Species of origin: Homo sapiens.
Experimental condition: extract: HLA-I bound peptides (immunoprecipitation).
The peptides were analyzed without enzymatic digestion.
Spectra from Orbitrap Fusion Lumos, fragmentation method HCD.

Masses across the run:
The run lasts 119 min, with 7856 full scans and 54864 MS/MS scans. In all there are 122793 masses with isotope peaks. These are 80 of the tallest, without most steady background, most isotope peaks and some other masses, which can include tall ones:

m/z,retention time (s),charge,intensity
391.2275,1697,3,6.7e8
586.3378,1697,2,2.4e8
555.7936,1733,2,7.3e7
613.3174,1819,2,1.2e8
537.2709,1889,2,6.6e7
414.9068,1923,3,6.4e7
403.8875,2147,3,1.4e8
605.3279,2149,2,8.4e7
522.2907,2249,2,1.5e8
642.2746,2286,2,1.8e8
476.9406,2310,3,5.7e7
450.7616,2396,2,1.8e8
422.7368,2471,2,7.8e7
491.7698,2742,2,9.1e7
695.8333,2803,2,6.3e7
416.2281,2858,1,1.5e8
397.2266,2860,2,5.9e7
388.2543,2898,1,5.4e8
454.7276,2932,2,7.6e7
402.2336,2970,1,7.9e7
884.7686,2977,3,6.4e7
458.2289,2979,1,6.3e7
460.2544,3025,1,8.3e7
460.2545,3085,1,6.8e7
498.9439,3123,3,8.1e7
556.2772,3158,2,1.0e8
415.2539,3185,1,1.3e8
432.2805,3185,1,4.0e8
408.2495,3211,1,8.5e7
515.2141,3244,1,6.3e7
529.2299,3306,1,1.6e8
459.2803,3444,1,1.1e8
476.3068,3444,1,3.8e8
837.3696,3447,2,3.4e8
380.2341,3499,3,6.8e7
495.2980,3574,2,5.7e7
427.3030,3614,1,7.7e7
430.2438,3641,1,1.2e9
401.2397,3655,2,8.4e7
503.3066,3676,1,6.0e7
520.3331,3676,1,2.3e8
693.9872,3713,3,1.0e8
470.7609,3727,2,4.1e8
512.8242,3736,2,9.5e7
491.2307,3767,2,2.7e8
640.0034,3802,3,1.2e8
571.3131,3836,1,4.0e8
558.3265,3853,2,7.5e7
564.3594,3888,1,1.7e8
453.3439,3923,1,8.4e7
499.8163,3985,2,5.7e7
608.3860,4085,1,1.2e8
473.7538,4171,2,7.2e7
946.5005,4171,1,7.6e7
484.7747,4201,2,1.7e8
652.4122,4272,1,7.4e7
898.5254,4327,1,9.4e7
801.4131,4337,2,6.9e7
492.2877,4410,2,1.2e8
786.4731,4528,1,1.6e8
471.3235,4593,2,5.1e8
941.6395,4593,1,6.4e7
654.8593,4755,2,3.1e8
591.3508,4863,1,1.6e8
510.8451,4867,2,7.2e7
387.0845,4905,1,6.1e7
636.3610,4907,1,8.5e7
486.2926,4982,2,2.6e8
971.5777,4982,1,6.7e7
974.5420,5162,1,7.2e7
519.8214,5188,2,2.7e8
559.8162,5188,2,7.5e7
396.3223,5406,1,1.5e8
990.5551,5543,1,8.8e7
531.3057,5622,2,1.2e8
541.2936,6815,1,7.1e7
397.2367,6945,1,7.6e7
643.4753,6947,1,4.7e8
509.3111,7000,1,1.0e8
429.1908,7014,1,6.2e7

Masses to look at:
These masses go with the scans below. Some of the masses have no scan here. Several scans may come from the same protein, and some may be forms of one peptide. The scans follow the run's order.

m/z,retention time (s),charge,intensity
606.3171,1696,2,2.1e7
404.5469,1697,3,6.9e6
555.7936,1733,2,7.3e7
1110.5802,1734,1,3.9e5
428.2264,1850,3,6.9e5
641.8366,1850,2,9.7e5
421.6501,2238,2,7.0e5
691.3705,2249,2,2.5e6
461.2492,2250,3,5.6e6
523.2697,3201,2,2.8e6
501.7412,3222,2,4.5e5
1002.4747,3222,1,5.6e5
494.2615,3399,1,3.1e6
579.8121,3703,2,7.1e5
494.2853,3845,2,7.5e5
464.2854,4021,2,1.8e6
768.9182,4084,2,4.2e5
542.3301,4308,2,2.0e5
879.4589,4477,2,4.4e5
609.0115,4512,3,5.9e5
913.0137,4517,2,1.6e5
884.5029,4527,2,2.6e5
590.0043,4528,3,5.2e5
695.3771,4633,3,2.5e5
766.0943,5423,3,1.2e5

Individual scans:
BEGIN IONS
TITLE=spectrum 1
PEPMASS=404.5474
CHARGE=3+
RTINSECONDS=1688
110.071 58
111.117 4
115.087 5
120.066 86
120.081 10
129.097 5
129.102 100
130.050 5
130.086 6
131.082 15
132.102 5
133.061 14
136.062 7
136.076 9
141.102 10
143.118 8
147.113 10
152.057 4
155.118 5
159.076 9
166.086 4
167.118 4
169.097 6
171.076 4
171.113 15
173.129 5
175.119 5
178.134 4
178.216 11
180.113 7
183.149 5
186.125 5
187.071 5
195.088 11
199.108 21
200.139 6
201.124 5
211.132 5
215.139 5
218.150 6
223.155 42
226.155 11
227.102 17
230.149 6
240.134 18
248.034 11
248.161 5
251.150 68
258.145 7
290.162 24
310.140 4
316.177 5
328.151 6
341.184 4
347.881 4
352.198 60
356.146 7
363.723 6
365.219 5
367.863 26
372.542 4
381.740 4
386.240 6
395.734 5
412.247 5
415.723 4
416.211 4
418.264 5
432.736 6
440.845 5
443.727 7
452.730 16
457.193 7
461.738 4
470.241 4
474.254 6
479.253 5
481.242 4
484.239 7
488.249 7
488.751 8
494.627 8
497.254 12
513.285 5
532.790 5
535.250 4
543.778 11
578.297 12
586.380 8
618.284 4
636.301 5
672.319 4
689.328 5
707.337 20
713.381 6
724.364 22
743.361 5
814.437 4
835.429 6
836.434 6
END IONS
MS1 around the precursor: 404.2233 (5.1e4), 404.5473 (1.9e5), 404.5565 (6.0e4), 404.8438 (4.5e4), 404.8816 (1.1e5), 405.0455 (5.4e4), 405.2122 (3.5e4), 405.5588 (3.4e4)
Fragment matches:
mz,ion
120.066,y1
251.150,b2
352.198,b3
110.071,immonium H
223.155,a2
707.337,b6
240.134,int(SAV-H2O)
452.730,b8-H2O++
578.297,b5
497.254,b9++
488.751,b9-H2O++ isotope
488.249,b9-H2O++
356.146,int(PEE)
484.239,int(PEEK)
258.145,int(SAV)
457.193,int(TPEE)
836.434,b7 isotope
835.429,b7
386.240,int(KSAV)
328.151,int(TPE)
689.328,b6-H2O
201.124,y2-H2O
310.140,int(TPE-H2O)
416.211,int(EKSA)
461.738,b8++
481.242,y9++
Best match: HLTPEEKSAVT
Probability: 0.99
Source protein: Hemoglobin subunit beta (HBB, P68871) (or a close relative)

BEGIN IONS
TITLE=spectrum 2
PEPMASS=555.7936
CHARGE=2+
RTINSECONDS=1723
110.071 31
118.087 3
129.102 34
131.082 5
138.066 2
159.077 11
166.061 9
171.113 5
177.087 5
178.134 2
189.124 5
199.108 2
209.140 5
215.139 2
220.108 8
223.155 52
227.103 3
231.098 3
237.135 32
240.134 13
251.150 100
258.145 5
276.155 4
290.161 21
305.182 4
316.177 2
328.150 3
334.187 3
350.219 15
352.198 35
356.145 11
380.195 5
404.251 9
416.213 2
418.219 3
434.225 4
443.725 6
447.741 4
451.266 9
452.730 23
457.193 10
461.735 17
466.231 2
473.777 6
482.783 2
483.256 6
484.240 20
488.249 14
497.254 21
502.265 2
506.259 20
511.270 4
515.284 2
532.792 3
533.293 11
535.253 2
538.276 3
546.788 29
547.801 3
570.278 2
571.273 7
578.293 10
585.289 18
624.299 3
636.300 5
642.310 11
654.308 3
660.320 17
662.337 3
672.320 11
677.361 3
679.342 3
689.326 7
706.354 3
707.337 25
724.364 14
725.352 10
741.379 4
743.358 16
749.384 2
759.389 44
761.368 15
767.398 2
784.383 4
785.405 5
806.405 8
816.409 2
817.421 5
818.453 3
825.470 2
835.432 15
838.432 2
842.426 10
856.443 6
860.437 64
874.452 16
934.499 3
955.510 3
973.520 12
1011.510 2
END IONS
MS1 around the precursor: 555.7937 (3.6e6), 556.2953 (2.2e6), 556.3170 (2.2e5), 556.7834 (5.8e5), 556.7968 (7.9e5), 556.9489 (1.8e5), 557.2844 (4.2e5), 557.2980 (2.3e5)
Compared with scan 1, the neutral mass is about 101.05 Da lighter. Shared peaks include scan 1's b2, b3, b5, b6, b7, b8++ and b9++.
Fragment matches:
mz,ion
251.150,b2
860.437,y8
223.155,a2
759.389,y7
352.198,b3
110.071,immonium H
546.788,precursor-H2O++
707.337,b6
452.730,b8-H2O++
497.254,b9++
484.240,int(PEEK)
461.735,b8++
835.432,b7
488.249,b9-H2O++
973.520,y9
159.077,int(SA)
533.293,y5
356.145,int(PEE)
642.310,int(PEEKSA)
842.426,y8-H2O
457.193,int(TPEE)
578.293,b5
404.251,y4
571.273,int(PEEKS)
689.326,b6-H2O
258.145,y3-H2O
380.195,y7++
189.124,y2
131.082,int(SA-CO)
171.113,y2-H2O
817.421,b7-H2O
276.155,y3
741.379,y7-H2O
328.150,int(TPE)
418.219,b7++
227.103,int(PE)
334.187,b3-H2O
662.337,y6
955.510,y9-H2O
118.087,y1
679.342,a6
416.213,int(EKSA)
199.108,int(TP)
215.139,int(LT)
515.284,y5-H2O
Best match: HLTPEEKSAV
Probability: 0.99
Source protein: Hemoglobin subunit beta (HBB, P68871) (or a close relative)

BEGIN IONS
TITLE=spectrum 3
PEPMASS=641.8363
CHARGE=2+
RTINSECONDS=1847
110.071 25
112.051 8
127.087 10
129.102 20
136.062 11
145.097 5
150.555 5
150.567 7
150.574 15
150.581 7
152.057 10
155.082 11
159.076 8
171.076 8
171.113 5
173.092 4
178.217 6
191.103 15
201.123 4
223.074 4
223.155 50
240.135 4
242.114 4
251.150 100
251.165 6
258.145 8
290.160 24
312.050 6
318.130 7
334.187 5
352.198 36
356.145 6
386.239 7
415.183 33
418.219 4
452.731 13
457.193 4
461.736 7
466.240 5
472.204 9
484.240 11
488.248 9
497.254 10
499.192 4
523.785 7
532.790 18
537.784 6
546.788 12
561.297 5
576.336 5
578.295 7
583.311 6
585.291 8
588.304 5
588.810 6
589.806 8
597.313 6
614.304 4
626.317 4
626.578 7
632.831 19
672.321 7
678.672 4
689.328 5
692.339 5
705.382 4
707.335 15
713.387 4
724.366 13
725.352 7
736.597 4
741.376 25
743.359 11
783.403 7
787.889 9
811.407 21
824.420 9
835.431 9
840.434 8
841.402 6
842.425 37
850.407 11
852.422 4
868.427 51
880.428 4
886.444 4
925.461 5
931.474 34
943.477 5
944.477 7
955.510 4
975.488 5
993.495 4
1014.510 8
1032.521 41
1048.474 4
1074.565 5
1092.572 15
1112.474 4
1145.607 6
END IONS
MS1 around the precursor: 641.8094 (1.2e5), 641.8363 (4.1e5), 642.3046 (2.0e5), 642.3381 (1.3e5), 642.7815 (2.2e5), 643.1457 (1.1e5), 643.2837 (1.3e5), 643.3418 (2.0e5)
Compared with scan 1, the neutral mass is about 71.04 Da heavier. The peaks in common include that scan's b2, b3, b5, b6, b7, b8++ and b9++. Shifted by that mass: scan 1's y1 to 191.103 (y2 here).
Fragment matches:
mz,ion
251.150,b2
223.155,a2
1032.521,y10
352.198,b3
931.474,y9
110.071,immonium H
632.831,precursor-H2O++
1092.572,b10
707.335,b6
191.103,y2
452.731,b8-H2O++
546.788,b10++
484.240,int(PEEK)
497.254,b9++
488.248,b9-H2O++
835.431,b7
1014.510,y10-H2O
159.076,int(SA)
258.145,int(EK)
578.295,b5
386.239,int(KSAV)
461.736,b8++
1145.607,y11
597.313,b11++
356.145,int(PEE)
588.810,b11-H2O++ isotope
537.784,b10-H2O++
588.304,b11-H2O++
689.328,b6-H2O
334.187,b3-H2O
975.488,b9-H2O
466.240,y9++
576.336,y6
1074.565,b10-H2O
171.113,int(AV)
173.092,y2-H2O
457.193,int(TPEE)
201.123,int(VT)
418.219,b7++
705.382,y7
240.135,int(EK-H2O)
993.495,b9
Best match: HLTPEEKSAVTA
Probability: 0.99
Source protein: Hemoglobin subunit beta (HBB, P68871) (or a close relative)

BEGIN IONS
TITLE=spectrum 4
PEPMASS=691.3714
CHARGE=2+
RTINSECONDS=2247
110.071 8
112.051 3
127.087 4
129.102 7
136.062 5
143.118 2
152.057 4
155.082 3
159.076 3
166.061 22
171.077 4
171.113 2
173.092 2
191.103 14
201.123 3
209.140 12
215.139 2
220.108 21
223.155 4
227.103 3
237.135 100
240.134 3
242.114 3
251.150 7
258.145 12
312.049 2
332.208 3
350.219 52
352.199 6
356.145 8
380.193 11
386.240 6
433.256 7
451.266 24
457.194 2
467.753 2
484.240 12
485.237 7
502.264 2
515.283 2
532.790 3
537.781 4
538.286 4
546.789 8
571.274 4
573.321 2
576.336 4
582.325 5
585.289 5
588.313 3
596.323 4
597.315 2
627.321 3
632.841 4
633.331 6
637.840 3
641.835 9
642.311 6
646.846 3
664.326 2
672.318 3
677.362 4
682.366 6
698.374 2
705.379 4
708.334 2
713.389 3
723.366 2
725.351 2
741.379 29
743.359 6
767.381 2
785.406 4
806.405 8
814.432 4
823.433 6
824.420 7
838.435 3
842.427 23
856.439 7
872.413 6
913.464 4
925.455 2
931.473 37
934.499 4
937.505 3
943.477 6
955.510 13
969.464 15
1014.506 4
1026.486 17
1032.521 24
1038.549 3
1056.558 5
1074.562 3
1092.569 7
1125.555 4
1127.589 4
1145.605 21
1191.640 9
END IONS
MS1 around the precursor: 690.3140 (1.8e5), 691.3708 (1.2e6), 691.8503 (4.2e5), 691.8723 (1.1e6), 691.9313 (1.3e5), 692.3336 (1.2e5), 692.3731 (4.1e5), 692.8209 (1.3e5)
Relative to scan 3, the neutral mass is about 99.07 Da heavier. Recurring here: that scan's y2, y6, y7, y9, y10 and y11. Shifted by that mass: that scan's b2 to 350.219 (b3 here), b3 to 451.266 (b4 here), b5 to 677.362 (b6 here), b6 to 806.405 (b7 here), b7 to 934.499 (b8 here).
Fragment matches:
mz,ion
237.135,b2
350.219,b3
931.473,y9
451.266,b4
1032.521,y10
1145.605,y11
191.103,y2
258.145,int(EK)
484.240,int(PEEK)
209.140,a2
641.835,y12++
1191.640,b11
110.071,immonium H
356.145,int(PEE)
546.789,b10++
806.405,b7
251.150,int(HL)
1092.569,b10
433.256,b4-H2O
386.240,int(KSAV)
642.311,int(PEEKSA)
352.199,int(HLT)
682.366,precursor-H2O++
596.323,b11++
538.286,b10-H2O++ isotope
571.274,int(PEEKS)
934.499,b8
576.336,y6
705.379,y7
537.781,b10-H2O++
1014.506,y10-H2O
1127.589,y11-H2O
913.464,y9-H2O
677.362,b6
223.155,int(HL-CO)
201.123,int(VT)
1074.562,b10-H2O
646.846,b12++
159.076,int(SA)
240.134,int(EK-H2O)
227.103,int(PE)
332.208,b3-H2O
637.840,b12-H2O++
457.194,int(TPEE)
502.264,b9-H2O++
467.753,b8++
171.113,int(AV)
173.092,y2-H2O
215.139,int(LT)
143.118,int(AV-CO)
Best match: VHLTPEEKSAVTA
Probability: 0.99
Source protein: Hemoglobin subunit beta (HBB, P68871) (or a close relative)

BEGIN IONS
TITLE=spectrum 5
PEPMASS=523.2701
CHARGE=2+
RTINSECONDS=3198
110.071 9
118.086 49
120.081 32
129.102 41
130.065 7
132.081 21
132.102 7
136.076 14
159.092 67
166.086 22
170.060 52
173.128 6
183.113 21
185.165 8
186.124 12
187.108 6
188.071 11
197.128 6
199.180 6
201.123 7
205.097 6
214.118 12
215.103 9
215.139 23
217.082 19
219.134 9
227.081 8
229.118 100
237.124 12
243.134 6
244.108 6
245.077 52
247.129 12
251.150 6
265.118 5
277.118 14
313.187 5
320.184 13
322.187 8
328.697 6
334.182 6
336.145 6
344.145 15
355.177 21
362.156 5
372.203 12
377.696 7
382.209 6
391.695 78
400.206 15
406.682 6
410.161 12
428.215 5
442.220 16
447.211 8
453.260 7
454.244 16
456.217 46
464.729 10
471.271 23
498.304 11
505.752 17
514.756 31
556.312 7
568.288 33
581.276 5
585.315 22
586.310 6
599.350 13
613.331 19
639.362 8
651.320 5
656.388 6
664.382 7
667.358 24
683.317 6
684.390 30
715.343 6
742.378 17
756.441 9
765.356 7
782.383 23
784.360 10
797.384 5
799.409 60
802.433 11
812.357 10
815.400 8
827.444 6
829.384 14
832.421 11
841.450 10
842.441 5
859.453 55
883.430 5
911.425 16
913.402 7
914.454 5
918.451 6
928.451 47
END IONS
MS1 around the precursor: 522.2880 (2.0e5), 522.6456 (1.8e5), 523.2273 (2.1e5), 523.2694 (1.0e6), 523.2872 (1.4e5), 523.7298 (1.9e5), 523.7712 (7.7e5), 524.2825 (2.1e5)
Fragment matches:
mz,ion
229.118,y2-H2O
391.695,b7-NH3++
159.092,immonium W
799.409,b7
859.453,y8
245.077,int(DE)
118.086,y1
928.451,b8
456.217,b8-NH3++
568.288,b5-NH3
514.756,precursor-NH3++
684.390,b6
667.358,b6-NH3
782.383,b7-NH3
471.271,b4
585.315,b5
355.177,b3-NH3
217.082,int(DE-CO)
454.244,b4-NH3
911.425,b8-NH3
400.206,b7++
344.145,y3-H2O
247.129,y2
372.203,b3
214.118,int(VN)
186.124,int(GK)
802.433,y7
464.729,b8++
215.103,int(VD)
453.260,b4-H2O
334.182,b6-NH3++
187.108,int(VD-CO)
656.388,a6
244.108,b2
313.187,int(VNV)
362.156,y3
428.215,int(VNVD)
Best match: WGKVNVDEV
Probability: 0.99
Source protein: Hemoglobin subunit beta (HBB, P68871) (or a close relative)

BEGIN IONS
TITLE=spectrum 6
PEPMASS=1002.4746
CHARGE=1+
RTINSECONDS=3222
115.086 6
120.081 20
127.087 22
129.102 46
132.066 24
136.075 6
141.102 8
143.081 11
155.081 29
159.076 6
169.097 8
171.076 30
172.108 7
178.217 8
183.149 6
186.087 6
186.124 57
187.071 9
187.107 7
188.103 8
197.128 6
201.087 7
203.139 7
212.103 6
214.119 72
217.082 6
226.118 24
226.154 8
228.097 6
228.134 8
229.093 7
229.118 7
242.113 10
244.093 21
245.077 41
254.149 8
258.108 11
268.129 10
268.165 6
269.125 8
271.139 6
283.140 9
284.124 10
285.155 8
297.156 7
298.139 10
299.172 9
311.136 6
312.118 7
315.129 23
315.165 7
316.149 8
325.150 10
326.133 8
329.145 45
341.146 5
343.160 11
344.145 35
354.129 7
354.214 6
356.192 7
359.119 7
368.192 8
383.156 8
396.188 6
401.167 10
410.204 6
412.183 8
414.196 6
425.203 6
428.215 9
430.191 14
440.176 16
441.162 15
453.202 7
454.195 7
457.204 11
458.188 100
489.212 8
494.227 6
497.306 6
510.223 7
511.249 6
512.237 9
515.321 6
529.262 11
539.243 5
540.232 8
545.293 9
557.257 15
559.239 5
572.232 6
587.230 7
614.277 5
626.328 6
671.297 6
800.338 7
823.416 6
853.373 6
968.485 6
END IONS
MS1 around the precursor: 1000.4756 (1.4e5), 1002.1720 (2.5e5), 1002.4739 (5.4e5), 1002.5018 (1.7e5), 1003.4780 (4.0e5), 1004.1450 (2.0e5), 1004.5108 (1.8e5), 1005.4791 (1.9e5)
Fragment matches:
mz,ion
458.188,b4
214.119,b2
186.124,a2
329.145,b3
344.145,int(VDE)
315.129,int(GGEA)
244.093,int(GGE)
557.257,b5
430.191,a4
529.262,a5
343.160,int(EVGG)
258.108,int(GEA)
401.167,int(DEVG)
428.215,y5-H2O
545.293,y6
540.232,b5-NH3
326.133,int(VDE-H2O)
800.338,b8
203.139,y2
671.297,b7
853.373,b9-H2O
539.243,b5-H2O
614.277,b6
Best match: NVDEVGGEAL
Probability: 0.95
Source protein: Hemoglobin subunit beta (HBB, P68871) (or a close relative)

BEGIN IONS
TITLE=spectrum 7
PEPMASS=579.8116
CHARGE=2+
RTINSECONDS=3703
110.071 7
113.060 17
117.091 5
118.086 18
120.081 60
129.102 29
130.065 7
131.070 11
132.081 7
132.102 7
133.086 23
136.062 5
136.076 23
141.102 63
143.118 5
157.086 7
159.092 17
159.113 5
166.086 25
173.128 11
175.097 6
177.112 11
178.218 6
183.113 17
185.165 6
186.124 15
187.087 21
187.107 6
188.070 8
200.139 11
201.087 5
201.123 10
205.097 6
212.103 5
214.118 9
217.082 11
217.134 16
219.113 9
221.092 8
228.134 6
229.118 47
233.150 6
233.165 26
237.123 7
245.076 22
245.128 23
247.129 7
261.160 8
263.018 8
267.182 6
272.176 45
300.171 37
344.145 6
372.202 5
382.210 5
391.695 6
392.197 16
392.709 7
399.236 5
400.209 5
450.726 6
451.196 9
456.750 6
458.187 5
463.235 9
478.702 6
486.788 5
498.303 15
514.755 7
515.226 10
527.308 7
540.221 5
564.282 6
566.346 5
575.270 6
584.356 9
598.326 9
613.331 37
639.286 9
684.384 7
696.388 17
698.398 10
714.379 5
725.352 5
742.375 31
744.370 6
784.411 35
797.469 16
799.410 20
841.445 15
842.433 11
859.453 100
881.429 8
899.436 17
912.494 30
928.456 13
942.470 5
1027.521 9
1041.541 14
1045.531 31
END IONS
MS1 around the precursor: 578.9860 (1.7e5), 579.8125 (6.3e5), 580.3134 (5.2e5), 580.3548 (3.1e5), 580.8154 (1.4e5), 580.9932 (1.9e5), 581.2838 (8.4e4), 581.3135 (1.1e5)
Against scan 5, this peptide measures about 113.08 Da heavier. Recurring here: that scan's y1, y2 and y8. Moved by the same mass, divided by the ion's charge: that scan's b4 to 584.356 (b5 here), b5 to 698.398 (b6 here), b6 to 797.469 (b7 here), b7 to 912.494 (b8 here), b7++ to 456.750 (b8++ here).
Fragment matches:
mz,ion
859.453,y8
229.118,y2-H2O
272.176,a2
300.171,b2
1045.531,y9
912.494,b8
118.086,y1
159.092,immonium W
797.469,b7
841.445,y8-H2O
1041.541,b9
842.433,y8-NH3
698.398,b6
584.356,b5
1027.521,y9-H2O
392.709,y7-H2O++
514.755,y9-NH3++
247.129,y2
575.270,y5
344.145,y3-H2O
456.750,b8++
566.346,b5-H2O
372.202,int(WGK)
399.236,b7++
458.187,int(NVDE)
Best match: LWGKVNVDEV
Probability: 0.99
Source protein: Hemoglobin subunit beta (HBB, P68871) (or a close relative)

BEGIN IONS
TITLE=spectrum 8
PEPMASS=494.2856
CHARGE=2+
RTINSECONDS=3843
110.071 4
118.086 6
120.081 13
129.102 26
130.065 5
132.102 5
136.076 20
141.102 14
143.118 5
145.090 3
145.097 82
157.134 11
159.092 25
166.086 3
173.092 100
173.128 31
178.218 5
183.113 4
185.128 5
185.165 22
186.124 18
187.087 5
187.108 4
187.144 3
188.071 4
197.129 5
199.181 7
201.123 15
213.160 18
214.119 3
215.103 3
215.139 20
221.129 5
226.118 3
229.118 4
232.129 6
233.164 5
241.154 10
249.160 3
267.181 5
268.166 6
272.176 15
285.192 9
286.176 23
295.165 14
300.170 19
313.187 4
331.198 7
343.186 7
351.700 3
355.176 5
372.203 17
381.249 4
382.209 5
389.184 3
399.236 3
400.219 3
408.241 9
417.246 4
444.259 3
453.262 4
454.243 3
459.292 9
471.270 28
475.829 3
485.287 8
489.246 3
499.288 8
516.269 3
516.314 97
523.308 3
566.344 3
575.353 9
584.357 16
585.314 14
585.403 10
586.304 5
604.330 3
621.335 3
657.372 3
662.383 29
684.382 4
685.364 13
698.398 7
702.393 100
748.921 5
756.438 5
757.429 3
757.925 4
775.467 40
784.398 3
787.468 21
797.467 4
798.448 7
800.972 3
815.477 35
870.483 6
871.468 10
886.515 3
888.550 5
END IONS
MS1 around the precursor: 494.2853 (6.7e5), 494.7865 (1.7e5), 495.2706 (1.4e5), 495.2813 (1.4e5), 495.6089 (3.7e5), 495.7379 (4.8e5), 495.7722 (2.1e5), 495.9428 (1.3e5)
Fragment matches:
mz,ion
173.092,b2
702.393,y6
516.314,y5
145.097,a2
815.477,y7
471.270,int(WGKV)
159.092,immonium W
286.176,b3
300.170,int(LW)
186.124,int(GK)
372.203,int(WGK)
272.176,int(LW-CO)
685.364,y6-NH3
157.134,int(AL-CO)
285.192,int(GKV)
408.241,y7++
459.292,y4
499.288,y5-NH3
485.287,int(LWGK)
331.198,y3
343.186,y6-NH3++
798.448,y7-NH3
118.086,y1
232.129,y2
870.483,b8
268.166,b3-H2O
756.438,b7
185.128,int(AL)
313.187,y3-H2O
214.119,y2-H2O
886.515,y8
657.372,b6
399.236,int(GKVN)
215.103,y2-NH3
351.700,y6++
454.243,b4-H2O
Best match: TALWGKVNV
Probability: 0.99
Source protein: Hemoglobin subunit beta (HBB, P68871) (or a close relative)

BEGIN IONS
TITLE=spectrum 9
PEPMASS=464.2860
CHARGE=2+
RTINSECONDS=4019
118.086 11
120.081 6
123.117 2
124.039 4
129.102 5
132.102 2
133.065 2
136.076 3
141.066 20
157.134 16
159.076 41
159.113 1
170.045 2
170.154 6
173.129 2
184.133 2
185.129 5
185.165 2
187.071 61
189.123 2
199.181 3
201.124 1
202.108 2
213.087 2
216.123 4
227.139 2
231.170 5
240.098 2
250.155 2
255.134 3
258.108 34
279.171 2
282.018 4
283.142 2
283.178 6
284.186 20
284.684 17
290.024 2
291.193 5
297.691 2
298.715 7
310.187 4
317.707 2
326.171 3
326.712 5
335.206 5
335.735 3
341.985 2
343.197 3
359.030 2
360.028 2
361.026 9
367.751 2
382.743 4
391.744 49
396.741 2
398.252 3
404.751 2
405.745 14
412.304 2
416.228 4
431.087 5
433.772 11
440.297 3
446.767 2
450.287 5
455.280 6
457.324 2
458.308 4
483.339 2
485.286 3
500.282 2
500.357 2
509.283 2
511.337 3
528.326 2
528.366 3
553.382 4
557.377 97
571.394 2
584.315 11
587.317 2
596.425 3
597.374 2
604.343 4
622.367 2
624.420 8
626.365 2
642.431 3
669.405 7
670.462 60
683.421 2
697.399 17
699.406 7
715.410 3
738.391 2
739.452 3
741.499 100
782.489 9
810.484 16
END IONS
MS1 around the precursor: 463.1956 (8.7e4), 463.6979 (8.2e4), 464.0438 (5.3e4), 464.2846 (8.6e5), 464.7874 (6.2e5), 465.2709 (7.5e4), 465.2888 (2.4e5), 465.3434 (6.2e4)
Fragment matches:
mz,ion
741.499,y7
557.377,y5
187.071,b2
670.462,y6
159.076,a2
258.108,b3
697.399,b7
157.134,int(AL-CO)
810.484,b8
405.745,b8++
118.086,y1
584.315,b6
782.489,a8
669.405,a7
455.280,precursor-H2O++
231.170,y2
185.129,int(AL)
440.297,int(LGRL)
398.252,int(ALGR)
335.735,y6++
500.357,y4
240.098,b3-H2O
396.741,b8-H2O++
Best match: GEALGRLLV
Probability: 0.99
Source protein: Hemoglobin subunit beta (HBB, P68871) (or a close relative)

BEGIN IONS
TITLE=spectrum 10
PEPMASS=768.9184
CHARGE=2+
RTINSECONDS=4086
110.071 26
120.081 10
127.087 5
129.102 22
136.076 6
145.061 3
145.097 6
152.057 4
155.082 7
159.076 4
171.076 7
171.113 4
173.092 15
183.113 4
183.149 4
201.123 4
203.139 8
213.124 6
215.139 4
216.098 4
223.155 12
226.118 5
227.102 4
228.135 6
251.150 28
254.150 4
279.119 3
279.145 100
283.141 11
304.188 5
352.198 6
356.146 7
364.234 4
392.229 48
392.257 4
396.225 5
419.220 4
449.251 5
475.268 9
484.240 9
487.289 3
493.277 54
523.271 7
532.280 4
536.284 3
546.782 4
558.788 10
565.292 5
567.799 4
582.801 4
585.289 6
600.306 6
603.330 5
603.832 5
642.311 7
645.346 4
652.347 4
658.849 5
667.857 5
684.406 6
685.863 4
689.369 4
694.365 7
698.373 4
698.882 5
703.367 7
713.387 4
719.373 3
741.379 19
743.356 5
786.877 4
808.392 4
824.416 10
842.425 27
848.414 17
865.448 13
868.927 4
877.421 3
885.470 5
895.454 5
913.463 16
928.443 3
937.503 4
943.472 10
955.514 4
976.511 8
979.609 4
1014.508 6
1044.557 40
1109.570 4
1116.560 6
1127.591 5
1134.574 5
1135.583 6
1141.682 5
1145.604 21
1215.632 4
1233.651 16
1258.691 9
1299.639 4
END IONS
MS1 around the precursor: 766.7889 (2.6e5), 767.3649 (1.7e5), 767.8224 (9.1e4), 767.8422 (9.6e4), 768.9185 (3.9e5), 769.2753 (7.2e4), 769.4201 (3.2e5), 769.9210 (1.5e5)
Fragment matches:
mz,ion
279.145,b2
493.277,b4
392.229,b3
1044.557,y10
251.150,a2
110.071,immonium H
1145.604,y11
848.414,b7
1233.651,b11
173.092,int(TA)
558.788,b10-H2O++
484.240,int(PEEK)
475.268,b4-H2O
1258.691,y12
976.511,b8
203.139,y2
356.146,int(PEE)
703.367,b13++
523.271,b9-H2O++
155.082,int(TA-H2O)
642.311,int(PEEKSA)
694.365,b13-H2O++
145.097,int(TA-CO)
352.198,int(HLT)
1135.583,b10 isotope
1116.560,b10-H2O
658.849,b12-H2O++
449.251,int(HLTP)
1134.574,b10
304.188,y3
1127.591,y11-H2O
667.857,b12++
698.373,y13++
689.369,y13-H2O++
227.102,int(PE)
215.139,int(LT)
364.234,a3
532.280,b9++
171.113,int(AV)
567.799,b10++
1215.632,b11-H2O
159.076,int(SA)
183.113,int(VT-H2O)
201.123,int(VT)
719.373,b6
Best match: [Acetyl]-VHLTPEEKSAVTAL
Probability: 0.99
Source protein: Hemoglobin subunit beta (HBB, P68871) (or a close relative)

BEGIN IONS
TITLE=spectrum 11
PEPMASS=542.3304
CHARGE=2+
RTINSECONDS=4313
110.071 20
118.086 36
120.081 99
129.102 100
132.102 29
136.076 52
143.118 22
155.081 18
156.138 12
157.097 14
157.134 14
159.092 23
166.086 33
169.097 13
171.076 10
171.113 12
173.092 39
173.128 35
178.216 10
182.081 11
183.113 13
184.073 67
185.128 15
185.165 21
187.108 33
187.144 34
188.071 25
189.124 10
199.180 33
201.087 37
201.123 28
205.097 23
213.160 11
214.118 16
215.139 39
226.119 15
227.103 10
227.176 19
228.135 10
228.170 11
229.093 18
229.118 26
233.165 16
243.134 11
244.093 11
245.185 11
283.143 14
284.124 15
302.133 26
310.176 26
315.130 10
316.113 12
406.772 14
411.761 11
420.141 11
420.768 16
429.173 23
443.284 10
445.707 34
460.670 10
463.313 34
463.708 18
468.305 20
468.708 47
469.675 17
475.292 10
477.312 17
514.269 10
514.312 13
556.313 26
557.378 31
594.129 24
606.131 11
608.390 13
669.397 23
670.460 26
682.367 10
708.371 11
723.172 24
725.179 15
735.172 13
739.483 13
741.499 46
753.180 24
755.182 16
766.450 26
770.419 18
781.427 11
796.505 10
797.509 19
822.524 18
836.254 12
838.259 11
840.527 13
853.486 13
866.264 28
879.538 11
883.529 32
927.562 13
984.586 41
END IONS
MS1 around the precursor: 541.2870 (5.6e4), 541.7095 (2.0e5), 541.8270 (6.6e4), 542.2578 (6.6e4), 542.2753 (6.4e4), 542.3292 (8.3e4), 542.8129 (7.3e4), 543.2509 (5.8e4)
Compared with scan 9, this peptide measures about 156.09 Da heavier. The peaks in common include that scan's y1, y5, y6 and y7. Shifted by that mass: scan 9's b7 to 853.486 (b9 here).
Fragment matches:
mz,ion
129.102,a2
741.499,y7
984.586,y10
118.086,y1
557.378,y5
670.460,y6
214.118,b3
157.097,b2
927.562,y9
853.486,b9
213.160,y2-H2O
Best match: VGGEALGRLLV
Probability: 0.99
Source protein: Hemoglobin subunit beta (HBB, P68871) (or a close relative)

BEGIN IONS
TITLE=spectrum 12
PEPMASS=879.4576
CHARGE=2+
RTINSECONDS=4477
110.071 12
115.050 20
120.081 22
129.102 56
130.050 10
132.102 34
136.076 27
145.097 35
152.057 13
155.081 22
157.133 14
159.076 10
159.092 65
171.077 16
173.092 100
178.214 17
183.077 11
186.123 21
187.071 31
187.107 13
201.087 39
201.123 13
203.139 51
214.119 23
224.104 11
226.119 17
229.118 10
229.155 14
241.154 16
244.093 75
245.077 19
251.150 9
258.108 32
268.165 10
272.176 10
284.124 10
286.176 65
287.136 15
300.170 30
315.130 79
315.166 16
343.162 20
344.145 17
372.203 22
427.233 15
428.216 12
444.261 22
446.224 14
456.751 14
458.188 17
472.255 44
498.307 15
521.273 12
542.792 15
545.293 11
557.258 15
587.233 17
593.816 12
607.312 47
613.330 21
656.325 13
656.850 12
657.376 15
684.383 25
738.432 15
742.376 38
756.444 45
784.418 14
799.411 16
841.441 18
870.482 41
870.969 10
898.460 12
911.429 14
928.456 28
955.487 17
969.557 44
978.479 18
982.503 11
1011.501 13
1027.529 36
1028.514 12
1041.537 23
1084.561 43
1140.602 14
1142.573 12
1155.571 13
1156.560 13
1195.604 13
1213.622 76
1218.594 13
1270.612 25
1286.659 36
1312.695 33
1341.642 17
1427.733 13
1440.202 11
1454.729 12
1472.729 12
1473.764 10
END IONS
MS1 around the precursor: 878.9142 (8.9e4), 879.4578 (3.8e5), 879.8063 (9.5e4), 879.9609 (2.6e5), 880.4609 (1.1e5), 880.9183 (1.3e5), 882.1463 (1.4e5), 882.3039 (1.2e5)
Against scan 6, this peptide measures about 755.43 Da heavier. The peaks in common include that scan's y2 and y6. Moved by the same mass: scan 6's b2 to 969.557 (b9 here), b4 to 1213.622 (b11 here), b5 to 1312.695 (b12 here).
Fragment matches:
mz,ion
173.092,b2
315.130,int(GGEA)
1213.622,b11
244.093,int(GGE)
286.176,b3
159.092,immonium W
203.139,y2
607.312,b11++
756.444,b7
472.255,b4
969.557,b9
870.482,b8
201.087,int(EA)
1286.659,y13
145.097,a2
132.102,y1
1312.695,b12
258.108,int(GEA)
187.071,int(GE)
300.170,int(LW)
214.119,int(VN)
155.081,b2-H2O
444.261,a4
372.203,int(WGK)
186.123,int(GK)
115.050,int(GG)
343.162,int(EVGG)
245.077,int(DE)
458.188,int(NVDE)
344.145,int(VDE)
657.376,b6
738.432,b7-H2O
427.233,b8-NH3++
542.792,b10++
446.224,y5
1195.604,b11-H2O
656.325,y7-H2O
201.123,int(EV-CO)
428.216,y5-H2O
1472.729,y14
1454.729,y14-H2O
656.850,b12++
183.077,int(EA-H2O)
545.293,y6
272.176,int(LW-CO)
268.165,b3-H2O
159.076,int(GE-CO)
229.118,int(EV)
Best match: TALWGKVNVDEVGGEAL
Probability: 0.99
Source protein: Hemoglobin subunit beta (HBB, P68871) (or a close relative)

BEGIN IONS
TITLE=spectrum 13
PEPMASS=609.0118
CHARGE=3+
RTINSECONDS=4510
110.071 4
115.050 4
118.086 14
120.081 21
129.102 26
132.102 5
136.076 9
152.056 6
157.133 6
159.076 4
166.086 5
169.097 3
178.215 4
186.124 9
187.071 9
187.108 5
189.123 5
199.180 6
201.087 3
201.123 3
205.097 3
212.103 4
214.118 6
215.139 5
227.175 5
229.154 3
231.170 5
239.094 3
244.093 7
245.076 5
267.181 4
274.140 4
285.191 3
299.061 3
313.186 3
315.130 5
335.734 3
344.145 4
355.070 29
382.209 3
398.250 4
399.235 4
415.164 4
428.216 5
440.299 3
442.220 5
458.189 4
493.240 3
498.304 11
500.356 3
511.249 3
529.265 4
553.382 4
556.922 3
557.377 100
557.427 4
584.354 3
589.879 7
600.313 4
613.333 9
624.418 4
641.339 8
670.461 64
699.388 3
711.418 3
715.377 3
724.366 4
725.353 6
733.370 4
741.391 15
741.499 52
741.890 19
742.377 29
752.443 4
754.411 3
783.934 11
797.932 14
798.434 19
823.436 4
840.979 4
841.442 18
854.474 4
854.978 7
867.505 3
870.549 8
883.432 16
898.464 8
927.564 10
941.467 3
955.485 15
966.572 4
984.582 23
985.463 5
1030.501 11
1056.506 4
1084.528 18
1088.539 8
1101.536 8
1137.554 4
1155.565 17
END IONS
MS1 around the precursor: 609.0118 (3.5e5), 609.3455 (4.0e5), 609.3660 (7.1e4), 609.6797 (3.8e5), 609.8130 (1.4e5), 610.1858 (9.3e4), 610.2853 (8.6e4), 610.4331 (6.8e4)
Compared with scan 11, the neutral mass is about 741.37 Da heavier. Recurring here: that scan's y1, y5, y6, y7, y9 and y10. Shifted by that mass: scan 11's b2 to 898.464 (b9 here), b3 to 955.485 (b10 here).
Fragment matches:
mz,ion
557.377,y5
670.461,y6
741.499,y7
742.377,b7
984.582,y10
741.890,b15++ isotope
798.434,b16++ isotope
841.442,b8
1084.528,b11
1155.565,b12
741.391,b15++
955.485,b10
797.932,b16++
118.086,y1
498.304,b5
927.564,y9
613.333,b6
186.124,b2
187.071,int(GE)
870.549,y8
898.464,b9
244.093,int(GGE)
854.978,b17++ isotope
199.180,int(LL-CO)
214.118,int(VN)
725.353,b7-NH3
231.170,y2
315.130,int(GGEA)
227.175,int(LL)
428.216,int(VNVD)
245.076,int(DE)
159.076,int(GE-CO)
399.235,b4
115.050,int(GG)
966.572,y10-H2O
1137.554,b12-H2O
724.366,b7-H2O
458.189,int(NVDE)
823.436,b8-H2O
398.250,int(ALGR)
854.474,b17++
267.181,b3-H2O
344.145,int(VDE)
169.097,b2-NH3
201.087,int(EA)
440.299,int(LGRL)
285.191,b3
335.734,y6++
313.186,int(VNV)
500.356,y4
382.209,b4-NH3
Best match: GKVNVDEVGGEALGRLLV
Probability: 0.99
Source protein: Hemoglobin subunit beta (HBB, P68871) (or a close relative)

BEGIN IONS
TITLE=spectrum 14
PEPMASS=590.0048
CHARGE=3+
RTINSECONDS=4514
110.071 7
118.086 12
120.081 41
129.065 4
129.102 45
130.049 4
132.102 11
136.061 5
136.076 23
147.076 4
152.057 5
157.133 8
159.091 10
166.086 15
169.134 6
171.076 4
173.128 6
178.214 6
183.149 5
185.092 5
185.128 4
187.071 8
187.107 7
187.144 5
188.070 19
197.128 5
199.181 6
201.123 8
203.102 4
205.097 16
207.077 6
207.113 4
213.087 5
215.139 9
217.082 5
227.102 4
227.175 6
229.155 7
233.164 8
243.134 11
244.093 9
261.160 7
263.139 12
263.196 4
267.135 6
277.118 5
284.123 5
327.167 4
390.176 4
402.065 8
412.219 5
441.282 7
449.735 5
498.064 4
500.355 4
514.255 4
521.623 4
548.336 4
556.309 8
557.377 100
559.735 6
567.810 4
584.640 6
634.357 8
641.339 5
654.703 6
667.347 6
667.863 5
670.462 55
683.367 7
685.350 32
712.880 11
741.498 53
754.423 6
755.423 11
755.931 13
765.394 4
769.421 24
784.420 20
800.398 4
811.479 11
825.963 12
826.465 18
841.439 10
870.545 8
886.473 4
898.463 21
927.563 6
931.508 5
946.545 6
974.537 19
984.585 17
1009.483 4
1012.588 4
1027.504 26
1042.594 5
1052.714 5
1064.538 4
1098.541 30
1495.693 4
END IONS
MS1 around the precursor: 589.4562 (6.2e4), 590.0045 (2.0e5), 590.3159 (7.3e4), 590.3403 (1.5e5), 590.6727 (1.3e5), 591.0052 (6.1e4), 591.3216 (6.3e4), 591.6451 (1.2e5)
Against scan 13, this peptide measures about 57.02 Da lighter. Shared peaks include that scan's y1, y4, y5, y6, y7, y8, y9 and y10. Moved by the same mass: that scan's b5 to 441.282 (b4 here), b6 to 556.309 (b5 here), b7 to 685.350 (b6 here), b8 to 784.420 (b7 here), b9 to 841.439 (b8 here).
Fragment matches:
mz,ion
557.377,y5
670.462,y6
741.498,y7
685.350,b6
1098.541,b11
1027.504,b10
769.421,b15++
898.463,b9
784.420,b7
826.465,b16++ isotope
984.585,y10
825.963,b16++
118.086,y1
712.880,b14++
841.439,b8
244.093,int(GGE)
556.309,b5
870.545,y8
157.133,int(AL-CO)
187.071,int(GE)
441.282,b4
199.181,int(LL-CO)
667.347,b6-H2O
927.563,y9
227.175,int(LL)
412.219,b8-H2O++
449.735,b9++
500.355,y4
185.128,int(AL)
514.255,b10++
Best match: KVNVDEVGGEALGRLLV
Probability: 0.99
Source protein: Hemoglobin subunit beta (HBB, P68871) (or a close relative)

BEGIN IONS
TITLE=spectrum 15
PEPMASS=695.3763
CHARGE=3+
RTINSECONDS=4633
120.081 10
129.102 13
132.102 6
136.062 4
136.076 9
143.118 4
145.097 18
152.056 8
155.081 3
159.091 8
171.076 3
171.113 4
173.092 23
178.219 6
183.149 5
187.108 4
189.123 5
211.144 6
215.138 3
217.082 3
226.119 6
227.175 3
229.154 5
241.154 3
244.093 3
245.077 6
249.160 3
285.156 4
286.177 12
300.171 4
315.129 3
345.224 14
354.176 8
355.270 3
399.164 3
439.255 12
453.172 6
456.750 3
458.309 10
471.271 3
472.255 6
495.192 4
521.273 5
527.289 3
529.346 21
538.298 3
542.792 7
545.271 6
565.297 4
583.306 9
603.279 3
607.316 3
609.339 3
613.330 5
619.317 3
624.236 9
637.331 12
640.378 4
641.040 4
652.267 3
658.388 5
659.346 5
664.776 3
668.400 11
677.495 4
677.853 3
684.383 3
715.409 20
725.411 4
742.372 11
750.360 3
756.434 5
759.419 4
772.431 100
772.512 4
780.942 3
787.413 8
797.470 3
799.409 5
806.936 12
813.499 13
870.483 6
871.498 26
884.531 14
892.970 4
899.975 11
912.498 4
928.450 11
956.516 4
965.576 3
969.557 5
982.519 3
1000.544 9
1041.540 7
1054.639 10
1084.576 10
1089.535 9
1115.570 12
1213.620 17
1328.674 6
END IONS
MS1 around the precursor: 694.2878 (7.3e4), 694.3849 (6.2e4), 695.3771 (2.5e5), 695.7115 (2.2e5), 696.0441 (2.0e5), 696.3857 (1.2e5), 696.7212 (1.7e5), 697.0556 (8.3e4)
Relative to scan 12, this peptide measures about 326.21 Da heavier. Shared peaks include that scan's b4, b7, b8, b9, b10++, b11, b11++ and y1. Moved by the same mass: that scan's y2 to 529.346 (y5 here), y5 to 772.431 (y8 here), y6 to 871.498 (y9 here).
Fragment matches:
mz,ion
772.431,y8
871.498,y9
173.092,b2
529.346,y5
715.409,y7
145.097,a2
1213.620,b11
345.224,y3
806.936,y16++
286.177,b3
1115.570,y11
899.975,y17++
1084.576,b10
458.309,y4
1000.544,y10
159.091,immonium W
542.792,b10++
245.077,int(DE)
870.483,b8
1328.674,y13
472.255,b4
132.102,y1
969.557,b9
658.388,y6
756.434,b7
956.516,y18++
143.118,int(LG-CO)
300.171,int(LW)
171.113,int(LG)
640.378,y6-H2O
244.093,int(GGE)
471.271,int(WGKV)
607.316,b11++
315.129,int(GGEA)
217.082,int(DE-CO)
155.081,b2-H2O
Best match: TALWGKVNVDEVGGEALGRL
Probability: 0.99
Source protein: Hemoglobin subunit beta (HBB, P68871) (or a close relative)

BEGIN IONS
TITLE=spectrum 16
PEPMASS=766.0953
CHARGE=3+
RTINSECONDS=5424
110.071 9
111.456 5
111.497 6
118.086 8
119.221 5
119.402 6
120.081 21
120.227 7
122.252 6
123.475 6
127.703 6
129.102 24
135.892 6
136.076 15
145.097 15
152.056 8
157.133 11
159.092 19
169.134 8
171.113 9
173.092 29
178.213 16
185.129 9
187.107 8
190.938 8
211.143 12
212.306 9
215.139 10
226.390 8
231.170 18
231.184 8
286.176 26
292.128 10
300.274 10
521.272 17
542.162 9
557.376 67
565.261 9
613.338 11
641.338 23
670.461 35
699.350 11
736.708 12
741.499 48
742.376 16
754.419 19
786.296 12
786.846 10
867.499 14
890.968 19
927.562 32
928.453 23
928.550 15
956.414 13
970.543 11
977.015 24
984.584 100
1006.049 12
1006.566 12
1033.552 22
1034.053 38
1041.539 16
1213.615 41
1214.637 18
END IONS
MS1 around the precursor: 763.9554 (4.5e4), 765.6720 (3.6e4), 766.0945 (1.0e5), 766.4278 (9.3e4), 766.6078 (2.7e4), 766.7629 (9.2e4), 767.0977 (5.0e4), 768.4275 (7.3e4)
Against scan 15, this peptide measures about 212.16 Da heavier. The peaks in common include that scan's b2, b3 and b11. Shifted by that mass: that scan's y3 to 557.376 (y5 here), y4 to 670.461 (y6 here), y5 to 741.499 (y7 here), y7 to 927.562 (y9 here), y8 to 984.584 (y10 here).
Fragment matches:
mz,ion
984.584,y10
557.376,y5
741.499,y7
1213.615,b11
1034.053,b20++ isotope
670.461,y6
927.562,y9
173.092,b2
286.176,b3
977.015,b19++
1033.552,b20++
159.092,immonium W
231.170,y2
145.097,a2
1006.049,y19++
157.133,int(AL-CO)
185.129,int(AL)
171.113,int(LG)
118.086,y1
Best match: TALWGKVNVDEVGGEALGRLLV
Probability: 0.99
Source protein: Hemoglobin subunit beta (HBB, P68871) (or a close relative)

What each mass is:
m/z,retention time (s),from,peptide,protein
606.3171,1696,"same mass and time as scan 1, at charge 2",HLTPEEKSAVT,HBB (or a close relative)
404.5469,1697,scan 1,HLTPEEKSAVT,HBB (or a close relative)
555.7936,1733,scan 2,HLTPEEKSAV,HBB (or a close relative)
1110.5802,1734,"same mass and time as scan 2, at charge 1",HLTPEEKSAV,HBB (or a close relative)
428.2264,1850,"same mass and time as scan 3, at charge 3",HLTPEEKSAVTA,HBB (or a close relative)
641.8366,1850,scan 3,HLTPEEKSAVTA,HBB (or a close relative)
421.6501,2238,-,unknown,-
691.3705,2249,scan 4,VHLTPEEKSAVTA,HBB (or a close relative)
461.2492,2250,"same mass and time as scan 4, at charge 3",VHLTPEEKSAVTA,HBB (or a close relative)
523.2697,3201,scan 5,WGKVNVDEV,HBB (or a close relative)
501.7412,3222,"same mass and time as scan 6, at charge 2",NVDEVGGEAL,HBB (or a close relative)
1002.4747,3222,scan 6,NVDEVGGEAL,HBB (or a close relative)
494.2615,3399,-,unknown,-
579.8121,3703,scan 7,LWGKVNVDEV,HBB (or a close relative)
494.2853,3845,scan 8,TALWGKVNV,HBB (or a close relative)
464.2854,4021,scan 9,GEALGRLLV,HBB (or a close relative)
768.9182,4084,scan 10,[Acetyl]-VHLTPEEKSAVTAL,HBB (or a close relative)
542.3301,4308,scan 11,VGGEALGRLLV,HBB (or a close relative)
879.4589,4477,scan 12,TALWGKVNVDEVGGEAL,HBB (or a close relative)
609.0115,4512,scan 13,GKVNVDEVGGEALGRLLV,HBB (or a close relative)
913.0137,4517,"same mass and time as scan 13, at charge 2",GKVNVDEVGGEALGRLLV,HBB (or a close relative)
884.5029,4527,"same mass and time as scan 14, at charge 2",KVNVDEVGGEALGRLLV,HBB (or a close relative)
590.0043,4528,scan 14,KVNVDEVGGEALGRLLV,HBB (or a close relative)
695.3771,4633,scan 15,TALWGKVNVDEVGGEALGRL,HBB (or a close relative)
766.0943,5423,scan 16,TALWGKVNVDEVGGEALGRLLV,HBB (or a close relative)

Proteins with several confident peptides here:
- Scans 1, 2, 3, 4, 5, 6, 7, 8, 9, 10, 11, 12, 13, 14, 15 and 16: 16 peptides of Hemoglobin subunit beta (HBB, P68871). These scans cover residues 2-34 of its 147 residues. 2 of the peptides could also come from a close relative.